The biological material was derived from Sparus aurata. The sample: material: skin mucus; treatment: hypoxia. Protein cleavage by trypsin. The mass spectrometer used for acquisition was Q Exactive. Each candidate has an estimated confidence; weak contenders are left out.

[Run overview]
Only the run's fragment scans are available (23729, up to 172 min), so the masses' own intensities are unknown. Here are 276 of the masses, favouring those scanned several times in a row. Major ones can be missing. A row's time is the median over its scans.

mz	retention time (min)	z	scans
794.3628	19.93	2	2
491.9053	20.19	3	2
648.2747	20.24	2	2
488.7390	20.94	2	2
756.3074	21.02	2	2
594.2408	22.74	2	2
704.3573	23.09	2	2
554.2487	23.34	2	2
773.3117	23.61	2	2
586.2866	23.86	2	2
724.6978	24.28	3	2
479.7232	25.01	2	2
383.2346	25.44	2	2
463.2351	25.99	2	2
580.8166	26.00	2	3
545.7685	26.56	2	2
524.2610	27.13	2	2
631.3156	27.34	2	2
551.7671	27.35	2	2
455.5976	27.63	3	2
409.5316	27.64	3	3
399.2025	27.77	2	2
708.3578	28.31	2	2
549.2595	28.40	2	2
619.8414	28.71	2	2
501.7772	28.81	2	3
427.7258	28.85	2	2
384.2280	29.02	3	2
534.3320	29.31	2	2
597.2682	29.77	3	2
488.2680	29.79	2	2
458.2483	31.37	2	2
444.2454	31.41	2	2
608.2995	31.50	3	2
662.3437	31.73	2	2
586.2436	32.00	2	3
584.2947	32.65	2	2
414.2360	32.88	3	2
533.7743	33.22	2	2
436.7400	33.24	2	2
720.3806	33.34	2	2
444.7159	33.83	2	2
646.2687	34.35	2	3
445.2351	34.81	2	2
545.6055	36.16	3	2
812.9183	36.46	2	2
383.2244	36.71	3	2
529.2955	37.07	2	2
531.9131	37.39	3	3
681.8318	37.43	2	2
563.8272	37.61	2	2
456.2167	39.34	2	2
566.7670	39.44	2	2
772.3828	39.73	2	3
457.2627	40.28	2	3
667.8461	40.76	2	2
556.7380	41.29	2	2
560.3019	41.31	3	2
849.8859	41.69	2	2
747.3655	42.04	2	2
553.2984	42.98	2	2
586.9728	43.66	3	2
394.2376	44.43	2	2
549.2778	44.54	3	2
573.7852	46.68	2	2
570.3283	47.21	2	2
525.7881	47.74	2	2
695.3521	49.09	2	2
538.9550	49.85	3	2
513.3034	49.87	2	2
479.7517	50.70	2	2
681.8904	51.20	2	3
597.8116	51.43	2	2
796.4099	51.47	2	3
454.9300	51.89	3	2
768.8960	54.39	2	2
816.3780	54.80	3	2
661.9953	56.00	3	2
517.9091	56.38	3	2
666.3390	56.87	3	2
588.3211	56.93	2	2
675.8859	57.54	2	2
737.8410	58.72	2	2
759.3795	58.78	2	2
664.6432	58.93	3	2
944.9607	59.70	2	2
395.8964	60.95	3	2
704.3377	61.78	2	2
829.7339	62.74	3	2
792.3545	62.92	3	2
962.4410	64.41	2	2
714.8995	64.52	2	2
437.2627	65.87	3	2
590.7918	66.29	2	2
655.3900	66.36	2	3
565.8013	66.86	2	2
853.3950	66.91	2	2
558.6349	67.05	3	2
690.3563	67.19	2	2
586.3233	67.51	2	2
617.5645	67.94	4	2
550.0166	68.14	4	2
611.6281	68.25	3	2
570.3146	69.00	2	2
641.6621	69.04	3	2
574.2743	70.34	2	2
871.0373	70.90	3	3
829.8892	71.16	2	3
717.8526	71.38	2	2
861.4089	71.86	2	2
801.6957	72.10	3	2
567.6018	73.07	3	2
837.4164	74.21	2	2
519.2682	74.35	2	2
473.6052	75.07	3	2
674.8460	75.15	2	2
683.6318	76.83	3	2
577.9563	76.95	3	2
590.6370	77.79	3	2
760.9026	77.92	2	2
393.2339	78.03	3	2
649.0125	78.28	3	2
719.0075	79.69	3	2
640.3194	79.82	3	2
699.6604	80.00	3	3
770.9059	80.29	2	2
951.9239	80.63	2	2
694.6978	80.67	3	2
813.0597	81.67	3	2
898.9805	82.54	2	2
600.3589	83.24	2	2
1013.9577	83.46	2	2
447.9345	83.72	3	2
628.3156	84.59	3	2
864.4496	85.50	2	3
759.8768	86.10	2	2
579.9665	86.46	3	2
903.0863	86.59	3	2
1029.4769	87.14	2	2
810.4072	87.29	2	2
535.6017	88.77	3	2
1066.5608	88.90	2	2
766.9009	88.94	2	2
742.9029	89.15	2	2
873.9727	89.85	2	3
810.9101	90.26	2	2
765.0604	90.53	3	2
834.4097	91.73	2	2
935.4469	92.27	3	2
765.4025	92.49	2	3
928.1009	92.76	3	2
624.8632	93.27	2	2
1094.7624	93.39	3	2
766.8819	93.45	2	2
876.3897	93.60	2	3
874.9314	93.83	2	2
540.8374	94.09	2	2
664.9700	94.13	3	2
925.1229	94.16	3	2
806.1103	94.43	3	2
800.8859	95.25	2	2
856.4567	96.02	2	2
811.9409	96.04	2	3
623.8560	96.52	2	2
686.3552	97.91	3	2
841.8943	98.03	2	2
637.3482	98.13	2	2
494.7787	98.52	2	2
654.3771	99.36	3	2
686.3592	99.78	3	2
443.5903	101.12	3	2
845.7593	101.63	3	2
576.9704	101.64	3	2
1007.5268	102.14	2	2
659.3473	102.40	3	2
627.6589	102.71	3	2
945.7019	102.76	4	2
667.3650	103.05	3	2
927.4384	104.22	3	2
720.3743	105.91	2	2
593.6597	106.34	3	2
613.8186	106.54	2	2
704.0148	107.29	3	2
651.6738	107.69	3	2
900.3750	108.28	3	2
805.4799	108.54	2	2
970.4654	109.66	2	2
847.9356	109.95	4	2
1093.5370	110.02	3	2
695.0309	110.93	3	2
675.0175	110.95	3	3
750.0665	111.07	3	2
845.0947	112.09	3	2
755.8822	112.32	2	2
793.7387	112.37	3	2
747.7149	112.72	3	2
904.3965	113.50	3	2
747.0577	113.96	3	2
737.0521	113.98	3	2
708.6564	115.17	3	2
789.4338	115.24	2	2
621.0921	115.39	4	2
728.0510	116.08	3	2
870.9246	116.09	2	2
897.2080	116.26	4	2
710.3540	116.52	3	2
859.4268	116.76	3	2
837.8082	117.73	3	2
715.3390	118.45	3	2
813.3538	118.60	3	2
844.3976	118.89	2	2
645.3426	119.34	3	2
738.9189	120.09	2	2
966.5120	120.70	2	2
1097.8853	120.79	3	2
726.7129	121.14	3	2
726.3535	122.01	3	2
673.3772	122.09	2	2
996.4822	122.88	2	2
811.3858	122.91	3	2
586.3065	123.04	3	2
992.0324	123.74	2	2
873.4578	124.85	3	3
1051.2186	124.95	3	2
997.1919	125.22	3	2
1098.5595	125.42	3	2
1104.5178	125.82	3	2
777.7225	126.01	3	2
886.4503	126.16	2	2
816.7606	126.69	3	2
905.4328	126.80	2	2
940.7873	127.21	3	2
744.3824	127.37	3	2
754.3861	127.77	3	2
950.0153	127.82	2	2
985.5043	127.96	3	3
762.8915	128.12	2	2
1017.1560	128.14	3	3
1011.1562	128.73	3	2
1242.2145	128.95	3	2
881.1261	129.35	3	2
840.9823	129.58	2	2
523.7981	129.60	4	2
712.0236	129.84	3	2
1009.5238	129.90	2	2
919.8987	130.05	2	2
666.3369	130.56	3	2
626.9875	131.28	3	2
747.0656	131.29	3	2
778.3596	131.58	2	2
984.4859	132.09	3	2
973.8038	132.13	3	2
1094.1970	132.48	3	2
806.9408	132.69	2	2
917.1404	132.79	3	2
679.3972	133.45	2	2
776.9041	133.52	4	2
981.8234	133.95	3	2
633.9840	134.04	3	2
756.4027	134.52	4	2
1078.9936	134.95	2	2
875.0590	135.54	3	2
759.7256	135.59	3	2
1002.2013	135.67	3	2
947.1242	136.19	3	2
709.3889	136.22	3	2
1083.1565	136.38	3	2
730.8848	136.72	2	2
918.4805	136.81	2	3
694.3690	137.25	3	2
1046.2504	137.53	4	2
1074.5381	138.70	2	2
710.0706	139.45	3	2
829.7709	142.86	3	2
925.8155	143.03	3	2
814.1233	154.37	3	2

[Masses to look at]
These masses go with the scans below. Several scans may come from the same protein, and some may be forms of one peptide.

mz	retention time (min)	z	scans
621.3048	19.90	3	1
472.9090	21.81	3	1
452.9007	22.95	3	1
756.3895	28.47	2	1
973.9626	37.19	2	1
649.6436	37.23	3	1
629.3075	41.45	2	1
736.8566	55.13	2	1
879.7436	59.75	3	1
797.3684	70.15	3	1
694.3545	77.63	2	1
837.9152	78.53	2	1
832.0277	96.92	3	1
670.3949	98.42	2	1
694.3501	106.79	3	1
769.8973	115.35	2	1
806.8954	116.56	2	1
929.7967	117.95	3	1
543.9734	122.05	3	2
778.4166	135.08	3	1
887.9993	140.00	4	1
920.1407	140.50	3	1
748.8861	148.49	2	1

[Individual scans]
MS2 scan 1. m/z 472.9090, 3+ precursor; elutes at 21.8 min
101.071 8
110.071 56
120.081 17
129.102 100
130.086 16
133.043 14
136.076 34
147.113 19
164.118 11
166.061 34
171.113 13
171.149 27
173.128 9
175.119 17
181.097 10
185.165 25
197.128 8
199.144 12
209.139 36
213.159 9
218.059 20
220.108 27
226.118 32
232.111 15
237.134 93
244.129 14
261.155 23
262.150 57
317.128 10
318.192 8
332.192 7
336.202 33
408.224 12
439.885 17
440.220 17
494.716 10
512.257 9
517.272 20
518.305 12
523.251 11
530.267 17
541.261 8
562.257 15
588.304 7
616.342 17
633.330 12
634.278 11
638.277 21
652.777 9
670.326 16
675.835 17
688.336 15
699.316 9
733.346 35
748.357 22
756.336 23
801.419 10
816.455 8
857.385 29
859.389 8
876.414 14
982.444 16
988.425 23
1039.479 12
Peak identities: {"y1 +K": 147.113, "y2 +N": 261.155, "y3 +F": 408.224, "y4 +D": 523.251, "y5 +D": 638.277, "y8 +TDK": 982.444, "y9++ +V": 541.261, "y11+++ +HV": 439.885, "b2 +VH": 237.134, "b3 +V": 336.202, "y1-H2O": 129.102, "y1-NH3": 130.086, "y2-NH3": 244.129, "y6-H2O": 748.357, "b3-H2O": 318.192, "b5-H2O": 518.305, "b6-H2O": 633.330, "a2": 209.139, "imm(H)": 110.071, "imm(F)": 120.081, "y11+++ iso1": 440.220}
Peptide: VHVVTDKDDFNK 99%
Probably mixed in: IGC(cam)VMTGHNADSR, charge 3, m/z 473.22; its peaks: b2 171.113, y1 175.119, y2 262.150, y5 562.257, y6 699.316, y7 756.336, y8 857.385, y9 988.425

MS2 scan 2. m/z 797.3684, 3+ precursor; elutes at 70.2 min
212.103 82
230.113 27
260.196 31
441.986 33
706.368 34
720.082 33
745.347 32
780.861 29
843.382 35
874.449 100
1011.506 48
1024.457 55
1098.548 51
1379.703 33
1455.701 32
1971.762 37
Peak identities: {"y2 +IK": 260.196, "y6": 706.368, "y8 +PA": 874.449, "y9 +H": 1011.506, "y10 +S": 1098.548, "y13 +DLE": 1455.701, "y18++": 1024.457, "b3 +ASA": 230.113, "b3-H2O": 212.103}
Peptide: ASAITFDNDDLESHPATSEEIK 90%

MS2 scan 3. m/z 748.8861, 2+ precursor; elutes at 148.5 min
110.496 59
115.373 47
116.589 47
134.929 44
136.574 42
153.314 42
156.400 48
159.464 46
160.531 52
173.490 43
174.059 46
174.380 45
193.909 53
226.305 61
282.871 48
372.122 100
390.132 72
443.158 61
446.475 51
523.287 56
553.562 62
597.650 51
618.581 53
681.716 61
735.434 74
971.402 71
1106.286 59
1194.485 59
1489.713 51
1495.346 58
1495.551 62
Peak identities: {"y4": 523.287, "y6 +IV": 735.434, "b1 +(ac)-M": 174.059, "b3 +ES": 390.132, "b3-H2O": 372.122, "b4-H2O": 443.158}
Peptide: (ac)-MESAISTIVTQFK 90%

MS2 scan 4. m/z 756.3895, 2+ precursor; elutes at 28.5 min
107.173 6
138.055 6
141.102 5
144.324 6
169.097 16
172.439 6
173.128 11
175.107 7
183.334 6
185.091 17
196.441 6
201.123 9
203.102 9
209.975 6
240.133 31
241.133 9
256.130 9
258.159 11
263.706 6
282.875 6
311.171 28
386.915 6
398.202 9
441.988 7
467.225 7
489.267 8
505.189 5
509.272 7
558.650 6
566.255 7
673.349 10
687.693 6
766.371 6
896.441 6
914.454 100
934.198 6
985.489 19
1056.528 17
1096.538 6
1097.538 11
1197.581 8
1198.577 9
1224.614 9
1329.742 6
Peak identities: {"y5": 489.267, "y7 +PS": 673.349, "y10 +PGS": 914.454, "y11 +A": 985.489, "y12 +A": 1056.528, "y14 +PA": 1224.614, "b2 +SL": 201.123, "y10-H2O": 896.441, "b6-H2O": 509.272, "a2": 173.128, "int(PAA)": 240.133, "int(SPA)": 256.130, "int(PAAA)": 311.171}
Peptide: SLSPAAAPGSPSGTSPK 90%

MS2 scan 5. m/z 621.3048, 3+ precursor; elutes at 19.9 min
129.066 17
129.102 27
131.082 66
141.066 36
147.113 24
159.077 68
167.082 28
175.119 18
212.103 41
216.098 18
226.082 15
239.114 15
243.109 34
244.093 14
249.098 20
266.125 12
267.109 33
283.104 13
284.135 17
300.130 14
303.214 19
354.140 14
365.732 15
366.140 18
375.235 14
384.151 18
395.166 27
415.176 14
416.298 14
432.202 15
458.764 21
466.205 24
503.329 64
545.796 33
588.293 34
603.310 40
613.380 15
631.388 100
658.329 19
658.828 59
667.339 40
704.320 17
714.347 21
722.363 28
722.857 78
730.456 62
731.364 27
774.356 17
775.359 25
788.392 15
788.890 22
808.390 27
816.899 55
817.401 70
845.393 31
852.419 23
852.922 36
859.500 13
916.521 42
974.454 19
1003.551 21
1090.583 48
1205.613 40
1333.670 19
Peak identities: {"y1 +K": 147.113, "y2 +R": 303.214, "y3 +L": 416.298, "y4 +S": 503.329, "y5 +Q": 631.388, "y6 +V": 730.456, "y6++": 365.732, "y7 +E": 859.500, "y8 +G": 916.521, "y8++": 458.764, "y9 +S": 1003.551, "y10 +S": 1090.583, "y10++": 545.796, "y11 +D": 1205.613, "y11++": 603.310, "y12 +Q": 1333.670, "y12++": 667.339, "y13++ +Q": 731.364, "y14++ +N": 788.392, "y15++ +G": 816.899, "y16++ +A": 852.419, "b2 +AS": 159.077, "y1-H2O": 129.102, "y5-H2O": 613.380, "y12-H2O++": 658.329, "y12-NH3++": 658.828, "y13-H2O++": 722.363, "y13-NH3++": 722.857, "y15-NH3++": 808.390, "b2-H2O": 141.066, "b3-H2O": 212.103, "b5-NH3": 384.151, "a2": 131.082, "int(AG)": 129.066, "int(QS)": 216.098, "int(NQ)": 243.109, "int(QD)": 244.093, "int(GNQ)": 300.130, "y14++ iso1": 788.890, "y15++ iso1": 817.401, "y16++ iso1": 852.922}
Peptide: ASAGNQQDSSGEVQSLRK 99%

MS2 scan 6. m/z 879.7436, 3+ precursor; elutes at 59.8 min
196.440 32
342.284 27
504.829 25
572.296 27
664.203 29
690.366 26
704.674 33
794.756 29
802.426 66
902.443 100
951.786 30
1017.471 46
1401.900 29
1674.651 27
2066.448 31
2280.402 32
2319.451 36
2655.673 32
Peak identities: {"y6": 690.366, "y8 +PD": 902.443, "y9 +D": 1017.471, "b8": 802.426, "y5-NH3": 572.296}
Peptide: KPSSSTTLPASMDTSEDPDTEEALK 60%

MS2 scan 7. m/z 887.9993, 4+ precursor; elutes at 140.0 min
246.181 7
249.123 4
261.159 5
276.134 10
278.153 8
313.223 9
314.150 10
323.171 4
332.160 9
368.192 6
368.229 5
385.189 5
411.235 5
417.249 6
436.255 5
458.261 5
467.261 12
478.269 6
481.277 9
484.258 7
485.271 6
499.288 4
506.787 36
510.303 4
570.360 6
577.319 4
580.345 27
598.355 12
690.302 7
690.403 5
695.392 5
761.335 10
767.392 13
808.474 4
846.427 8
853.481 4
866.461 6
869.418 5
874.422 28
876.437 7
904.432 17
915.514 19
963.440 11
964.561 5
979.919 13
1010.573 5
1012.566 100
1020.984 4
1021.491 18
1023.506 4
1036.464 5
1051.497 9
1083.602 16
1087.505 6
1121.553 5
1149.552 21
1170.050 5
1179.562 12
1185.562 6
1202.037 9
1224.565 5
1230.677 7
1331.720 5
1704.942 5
Peak identities: {"y2 +VK": 246.181, "y5 +TTE": 577.319, "y6 +L": 690.403, "y8 +PQ": 915.514, "y8++": 458.261, "y9 +P": 1012.566, "y9++": 506.787, "y10 +A": 1083.602, "y11 +F": 1230.677, "y12 +T": 1331.720, "b6": 499.288, "b7 +V": 598.355, "b21++": 1010.573, "b6-H2O": 481.277, "b7-H2O": 580.345, "a7": 570.360, "int(TF)": 249.123, "int(PPQ)": 323.171, "int(PGMV)": 385.189, "int(PVGR(cit))": 411.235, "int(PPQL)": 436.255, "int(PGMVV)": 484.258, "int(PVGR(cit)V)": 510.303}
Peptide: IGGIGTVPVGR(cit)VETGVLKPGMVVTFAPPQLTTEVK 30%

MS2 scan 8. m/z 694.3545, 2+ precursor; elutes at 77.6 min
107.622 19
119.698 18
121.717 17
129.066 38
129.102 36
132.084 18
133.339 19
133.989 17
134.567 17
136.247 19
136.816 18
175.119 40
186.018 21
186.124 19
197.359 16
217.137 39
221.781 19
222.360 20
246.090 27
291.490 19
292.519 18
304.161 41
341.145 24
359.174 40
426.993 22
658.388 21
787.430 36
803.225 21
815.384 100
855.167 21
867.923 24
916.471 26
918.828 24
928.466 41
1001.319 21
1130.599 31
Peak identities: none
Peptide: no confident match

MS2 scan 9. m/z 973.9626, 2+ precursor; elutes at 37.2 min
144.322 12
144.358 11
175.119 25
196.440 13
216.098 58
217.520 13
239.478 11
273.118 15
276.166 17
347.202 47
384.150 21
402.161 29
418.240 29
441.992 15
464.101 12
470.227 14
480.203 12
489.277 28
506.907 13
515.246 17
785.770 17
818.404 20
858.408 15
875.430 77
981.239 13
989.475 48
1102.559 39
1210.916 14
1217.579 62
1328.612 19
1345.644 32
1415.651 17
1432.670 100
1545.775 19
Peak identities: {"y1 +R": 175.119, "y2 +T": 276.166, "y3 +A": 347.202, "y4 +A": 418.240, "y5 +A": 489.277, "y8 +NSQ": 818.404, "y9 +G": 875.430, "y10 +N": 989.475, "y11 +L": 1102.559, "y12 +D": 1217.579, "y13 +Q": 1345.644, "y14 +S": 1432.670, "b2 +SQ": 216.098, "b3 +G": 273.118, "b4 +E": 402.161, "b5 +L": 515.246, "y9-NH3": 858.408, "y13-NH3": 1328.612, "y14-NH3": 1415.651, "b4-H2O": 384.150}
Peptide: SQGELSQDLNGNSQAAATR 99%

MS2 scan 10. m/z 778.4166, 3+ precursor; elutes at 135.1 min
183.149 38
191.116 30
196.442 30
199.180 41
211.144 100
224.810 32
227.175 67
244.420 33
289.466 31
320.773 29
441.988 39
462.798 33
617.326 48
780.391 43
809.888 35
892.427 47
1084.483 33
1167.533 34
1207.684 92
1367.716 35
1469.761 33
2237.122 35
Peak identities: {"y5": 617.326, "y6 +Y": 780.391, "y15++": 892.427, "b2 +II": 227.175, "a2": 199.180}
Peptide: IILPLPPIDHSEIDYPPFEK 60%

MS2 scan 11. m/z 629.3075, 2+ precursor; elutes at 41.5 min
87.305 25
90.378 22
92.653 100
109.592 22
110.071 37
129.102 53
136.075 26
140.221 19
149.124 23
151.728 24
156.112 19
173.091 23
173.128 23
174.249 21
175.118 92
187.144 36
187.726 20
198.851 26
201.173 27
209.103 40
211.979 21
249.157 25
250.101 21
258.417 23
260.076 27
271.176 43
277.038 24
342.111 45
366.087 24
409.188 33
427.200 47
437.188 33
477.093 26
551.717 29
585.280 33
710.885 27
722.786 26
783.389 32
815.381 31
Peak identities: none
Peptide: no confident match

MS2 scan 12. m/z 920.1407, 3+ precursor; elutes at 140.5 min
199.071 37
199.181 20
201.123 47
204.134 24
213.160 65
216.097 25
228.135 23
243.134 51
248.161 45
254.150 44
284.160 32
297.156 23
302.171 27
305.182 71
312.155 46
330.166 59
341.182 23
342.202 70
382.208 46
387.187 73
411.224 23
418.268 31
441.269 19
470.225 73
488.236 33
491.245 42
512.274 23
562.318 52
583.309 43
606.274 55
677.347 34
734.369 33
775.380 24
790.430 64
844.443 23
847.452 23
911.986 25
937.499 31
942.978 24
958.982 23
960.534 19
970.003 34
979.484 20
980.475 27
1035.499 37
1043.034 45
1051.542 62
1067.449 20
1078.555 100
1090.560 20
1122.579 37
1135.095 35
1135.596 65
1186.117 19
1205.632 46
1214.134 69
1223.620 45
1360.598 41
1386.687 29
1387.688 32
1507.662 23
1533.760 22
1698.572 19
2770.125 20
Peak identities: {"y2 +GK": 204.134, "y3 +T": 305.182, "y4 +I": 418.268, "y6 +GS": 562.318, "y7 +D": 677.347, "y8 +L": 790.430, "y9 +F": 937.499, "y10 +N": 1051.542, "y11 +A": 1122.579, "y12 +T": 1223.620, "y13 +Y": 1386.687, "y14 +F": 1533.760, "b2 +VL": 213.160, "b3 +E": 342.202, "b4 +V": 441.269, "b8": 844.443, "y4-NH3++": 201.123, "int(PGV)": 254.150, "int(SIT-H2O)": 284.160, "int(SIT)": 302.171, "int(QPGV)": 382.208, "y13 iso1": 1387.688}
Peptide: VLEVSTSQPGVQFYTANFLDGSITGK 90%

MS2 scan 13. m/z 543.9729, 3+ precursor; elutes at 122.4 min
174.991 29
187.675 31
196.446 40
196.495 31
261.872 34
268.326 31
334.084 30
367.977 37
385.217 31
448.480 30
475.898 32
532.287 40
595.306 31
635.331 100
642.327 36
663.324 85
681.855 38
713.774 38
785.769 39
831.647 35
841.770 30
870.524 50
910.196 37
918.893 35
Peak identities: {"y8": 870.524, "b3 +LRD": 385.217, "b4 +F": 532.287, "b5 +M": 663.324, "a5": 635.331, "int(PPGLTE)": 595.306}
Peptide: LRDFMPPGLTEIIK 90%

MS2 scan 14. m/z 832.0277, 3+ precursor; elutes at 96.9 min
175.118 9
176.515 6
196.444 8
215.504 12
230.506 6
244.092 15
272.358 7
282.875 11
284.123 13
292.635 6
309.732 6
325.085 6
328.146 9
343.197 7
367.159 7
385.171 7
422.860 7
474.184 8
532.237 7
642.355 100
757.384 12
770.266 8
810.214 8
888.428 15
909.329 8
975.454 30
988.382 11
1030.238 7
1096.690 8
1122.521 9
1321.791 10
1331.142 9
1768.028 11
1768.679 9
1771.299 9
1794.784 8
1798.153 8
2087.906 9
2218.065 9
Peak identities: {"y1 +R": 175.118, "y5": 642.355, "y6 +D": 757.384, "y7 +M": 888.428, "y8 +S": 975.454, "y9 +F": 1122.521, "b2 +DQ": 244.092, "b4 +TE": 474.184, "b9": 988.382, "int(PAD)": 284.123, "int(PADT)": 385.171, "int(PADTF)": 532.237}
Peptide: DQTENEEAAPADTFSMDPQLER 90%

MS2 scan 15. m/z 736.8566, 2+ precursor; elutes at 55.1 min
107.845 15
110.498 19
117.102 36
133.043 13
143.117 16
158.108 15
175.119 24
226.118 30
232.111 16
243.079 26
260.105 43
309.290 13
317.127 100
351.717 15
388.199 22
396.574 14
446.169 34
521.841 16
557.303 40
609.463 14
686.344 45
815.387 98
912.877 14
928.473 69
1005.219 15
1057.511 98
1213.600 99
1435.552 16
Peak identities: {"y1 +R": 175.119, "y5": 557.303, "y6 +E": 686.344, "y7 +E": 815.387, "y8 +I": 928.473, "y9 +E": 1057.511, "y11 +GV": 1213.600, "b2 +VC(cam)": 260.105, "b3 +G": 317.127, "a2": 232.111, "int(C(cam)GVE)": 446.169, "imm(C(cam))": 133.043}
Peptide: VC(cam)GVEIEEGPVER 99%

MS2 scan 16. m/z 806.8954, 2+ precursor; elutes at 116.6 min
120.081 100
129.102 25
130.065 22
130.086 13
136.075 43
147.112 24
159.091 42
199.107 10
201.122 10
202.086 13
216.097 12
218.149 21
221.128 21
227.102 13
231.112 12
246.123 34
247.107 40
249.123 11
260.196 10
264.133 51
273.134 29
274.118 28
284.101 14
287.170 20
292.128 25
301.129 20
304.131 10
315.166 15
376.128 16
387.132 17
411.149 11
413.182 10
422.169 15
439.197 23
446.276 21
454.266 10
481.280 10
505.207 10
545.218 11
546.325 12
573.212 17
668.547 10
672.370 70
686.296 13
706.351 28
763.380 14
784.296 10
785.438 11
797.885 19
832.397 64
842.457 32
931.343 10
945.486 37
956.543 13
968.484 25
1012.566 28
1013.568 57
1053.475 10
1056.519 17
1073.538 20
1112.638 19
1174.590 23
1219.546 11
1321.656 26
Peak identities: {"y1 +K": 147.112, "y2 +L": 260.196, "y3 +W": 446.276, "y5 +PE": 672.370, "y6 +C(cam)": 832.397, "y7 +I": 945.486, "y8 +Q": 1073.538, "y9 +T": 1174.590, "y10 +F": 1321.656, "b2 +QY": 292.128, "b3 +F": 439.197, "y1-H2O": 129.102, "y1-NH3": 130.086, "y8-NH3": 1056.519, "b2-H2O": 274.118, "b3-NH3": 422.169, "b6-H2O": 763.380, "a2": 264.133, "p-H2O++": 797.885, "int(PE-CO)": 199.107, "int(FT-CO)": 221.128, "int(PE)": 227.102, "int(FT-H2O)": 231.112, "int(FT)": 249.123, "int(C(cam)PE)": 387.132, "int(PEW)": 413.182, "int(C(cam)PEW)": 573.212, "imm(F)": 120.081, "imm(Y)": 136.075, "imm(W)": 159.091}
Peptide: QYFTQIC(cam)PEWLK 99%

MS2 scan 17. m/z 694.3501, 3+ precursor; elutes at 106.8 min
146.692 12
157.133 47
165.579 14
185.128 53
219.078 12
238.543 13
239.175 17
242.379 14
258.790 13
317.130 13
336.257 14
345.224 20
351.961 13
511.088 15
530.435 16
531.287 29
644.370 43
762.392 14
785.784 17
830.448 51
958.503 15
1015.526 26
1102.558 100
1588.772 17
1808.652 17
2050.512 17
Peak identities: none
Peptide: unassigned
Part of the spectrum fits: ALVSGQWLADAVR, charge 2, m/z 693.38; its peaks: b2 185.128, y3 345.224, y5 531.287, y6 644.370, y7 830.448, y9 1015.526, y10 1102.558

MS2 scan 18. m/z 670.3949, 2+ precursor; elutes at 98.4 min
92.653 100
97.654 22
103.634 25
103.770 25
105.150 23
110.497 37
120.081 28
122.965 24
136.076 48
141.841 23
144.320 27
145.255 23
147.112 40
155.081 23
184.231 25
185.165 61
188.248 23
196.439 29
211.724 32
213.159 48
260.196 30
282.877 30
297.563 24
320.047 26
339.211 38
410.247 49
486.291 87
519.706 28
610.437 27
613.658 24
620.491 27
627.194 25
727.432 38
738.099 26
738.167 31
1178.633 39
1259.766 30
Peak identities: {"y1 +K": 147.112, "y2 +L": 260.196, "y4 +PE": 486.291, "y7 +GAL": 727.432, "b2 +VI": 213.159, "a2": 185.165}
Peptide: VIASELGALPELK 90%

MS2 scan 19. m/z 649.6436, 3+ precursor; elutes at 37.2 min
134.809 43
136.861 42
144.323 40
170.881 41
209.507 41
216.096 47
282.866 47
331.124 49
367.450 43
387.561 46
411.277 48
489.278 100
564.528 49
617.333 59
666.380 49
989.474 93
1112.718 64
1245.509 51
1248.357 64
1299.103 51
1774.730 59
Same neutral mass as scan 9, in a different charge state and at about the same time. Shared peaks include that scan's b2, y5 and y10.
Peak identities: {"y5": 489.278, "y6 +Q": 617.333, "y10": 989.474, "b2 +SQ": 216.096, "int(SQD)": 331.124}
Peptide: SQGELSQDLNGNSQAAATR 60%

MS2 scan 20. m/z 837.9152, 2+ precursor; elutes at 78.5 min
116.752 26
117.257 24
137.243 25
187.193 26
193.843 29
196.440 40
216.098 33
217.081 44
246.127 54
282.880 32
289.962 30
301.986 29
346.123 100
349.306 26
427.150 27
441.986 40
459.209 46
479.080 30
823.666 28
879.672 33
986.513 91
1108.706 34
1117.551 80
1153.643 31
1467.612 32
Peak identities: {"y9": 986.513, "y10 +M": 1117.551, "b2 +SE": 217.081, "b3 +E": 346.123, "b4 +I": 459.209}
Peptide: SEEIVMPDEQTGLVK 90%

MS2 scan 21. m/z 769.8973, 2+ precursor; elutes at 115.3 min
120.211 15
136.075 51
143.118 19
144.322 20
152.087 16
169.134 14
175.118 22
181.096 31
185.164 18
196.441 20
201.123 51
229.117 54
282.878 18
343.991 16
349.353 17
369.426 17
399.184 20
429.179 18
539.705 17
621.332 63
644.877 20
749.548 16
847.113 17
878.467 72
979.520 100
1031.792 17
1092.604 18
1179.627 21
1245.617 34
Peak identities: {"y1 +R": 175.118, "y5": 621.332, "y8 +GTV": 878.467, "y9 +T": 979.520, "y10 +L": 1092.604, "y11 +S": 1179.627, "b2 +DL": 229.117, "b4-H2O": 429.179, "a2": 201.123, "imm(Y)": 136.075}
Peptide: DLMSLTGTVPVSYR 99%

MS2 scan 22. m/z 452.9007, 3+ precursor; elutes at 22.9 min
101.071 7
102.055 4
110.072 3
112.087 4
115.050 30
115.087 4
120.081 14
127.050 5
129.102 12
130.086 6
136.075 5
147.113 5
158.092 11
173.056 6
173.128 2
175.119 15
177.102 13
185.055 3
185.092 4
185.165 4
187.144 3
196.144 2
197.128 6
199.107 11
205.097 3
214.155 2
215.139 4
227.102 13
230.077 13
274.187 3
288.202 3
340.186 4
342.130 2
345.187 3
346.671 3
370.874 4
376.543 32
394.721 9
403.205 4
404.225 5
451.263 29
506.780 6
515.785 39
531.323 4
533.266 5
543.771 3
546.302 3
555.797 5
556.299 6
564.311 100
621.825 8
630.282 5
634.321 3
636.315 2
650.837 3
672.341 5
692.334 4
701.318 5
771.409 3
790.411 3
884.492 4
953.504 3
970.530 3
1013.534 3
Peak identities: {"y1 +R": 175.119, "y3 +TQ": 404.225, "y4 +E": 533.266, "y5++ +R": 345.187, "y6++ +V": 394.721, "y7++ +L": 451.263, "y8++ +E": 515.785, "y9++ +P": 564.311, "y9+++": 376.543, "y10++ +D": 621.825, "b2 +GG": 115.050, "b3 +D": 230.077, "y1-NH3": 158.092, "y5-NH3": 672.341, "y6-NH3": 771.409, "y7-NH3": 884.492, "y8-NH3": 1013.534, "y8-H2O++": 506.780, "y9-NH3++": 555.797, "int(GD)": 173.056, "int(PE-CO)": 199.107, "int(PE)": 227.102, "int(PEL)": 340.186, "int(DPE)": 342.130, "imm(Q)": 101.071, "imm(E)": 102.055, "imm(R-NH3)": 112.087, "y9-NH3++ iso1": 556.299}
Peptide: GGDPELVRETQR 99%

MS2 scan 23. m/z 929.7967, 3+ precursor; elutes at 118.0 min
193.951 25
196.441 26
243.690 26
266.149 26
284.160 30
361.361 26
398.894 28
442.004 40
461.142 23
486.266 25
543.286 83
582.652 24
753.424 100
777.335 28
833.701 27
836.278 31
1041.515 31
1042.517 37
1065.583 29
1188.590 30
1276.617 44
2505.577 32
Peak identities: {"y4": 486.266, "y5 +G": 543.286, "y7 +PL": 753.424, "y10 +C(cam)GA": 1041.515, "y11 +F": 1188.590, "int(SPV-H2O)": 266.149, "int(SPV)": 284.160, "y10 iso1": 1042.517}
Peptide: AAANPSSGLSPLYSPVSFC(cam)GAPLGPNQK 60%

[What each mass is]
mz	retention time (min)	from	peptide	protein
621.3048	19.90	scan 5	ASAGNQQDSSGEVQSLRK	coro1a
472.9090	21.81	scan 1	VHVVTDKDDFNK	txnb
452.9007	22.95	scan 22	GGDPELVRETQR	SARS1
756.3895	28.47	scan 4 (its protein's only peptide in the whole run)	SLSPAAAPGSPSGTSPK	VPS51 (rests on one peptide)
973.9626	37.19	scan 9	SQGELSQDLNGNSQAAATR	STAT3
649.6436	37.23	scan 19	SQGELSQDLNGNSQAAATR (uncertain)	STAT3, if the peptide is right
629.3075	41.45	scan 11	unknown	-
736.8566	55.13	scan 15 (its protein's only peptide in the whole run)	VC(cam)GVEIEEGPVER	GLOD5 (rests on one peptide)
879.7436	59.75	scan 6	KPSSSTTLPASMDTSEDPDTEEALK (uncertain)	STRN, if the peptide is right
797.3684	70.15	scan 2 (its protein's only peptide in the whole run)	ASAITFDNDDLESHPATSEEIK	FTSJ3 (rests on one peptide)
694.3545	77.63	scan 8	unknown	-
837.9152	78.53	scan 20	SEEIVMPDEQTGLVK	GBF1
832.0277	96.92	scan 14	DQTENEEAAPADTFSMDPQLER	DNM2
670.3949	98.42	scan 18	VIASELGALPELK	LARS1
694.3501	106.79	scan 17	unknown	-
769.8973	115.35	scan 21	DLMSLTGTVPVSYR	tsg101a
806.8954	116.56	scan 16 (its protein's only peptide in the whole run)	QYFTQIC(cam)PEWLK	Ig-like domain-containing protein (A0A671XE95) (rests on one peptide)
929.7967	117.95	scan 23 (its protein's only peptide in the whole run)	AAANPSSGLSPLYSPVSFC(cam)GAPLGPNQK (uncertain)	WDR11, if the peptide is right (rests on one peptide)
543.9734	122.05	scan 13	LRDFMPPGLTEIIK	SARS1
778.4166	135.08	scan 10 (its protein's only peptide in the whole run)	IILPLPPIDHSEIDYPPFEK (uncertain)	DDX42, if the peptide is right (rests on one peptide)
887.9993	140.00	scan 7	IGGIGTVPVGR(cit)VETGVLKPGMVVTFAPPQLTTEVK (only a guess)	Elongation factor 1-alpha (A0A671YVJ2), if the peptide is right
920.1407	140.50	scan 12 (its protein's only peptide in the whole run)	VLEVSTSQPGVQFYTANFLDGSITGK	GALM (rests on one peptide)
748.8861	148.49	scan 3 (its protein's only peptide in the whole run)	(ac)-MESAISTIVTQFK	s100a11 (rests on one peptide)

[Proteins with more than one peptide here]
- Scans 13 and 22: 2 peptides of Serine--tRNA ligase, cytoplasmic (SARS1, A0A671UBC4). These scans cover residues 55-66 and 498-511 of its 553 residues.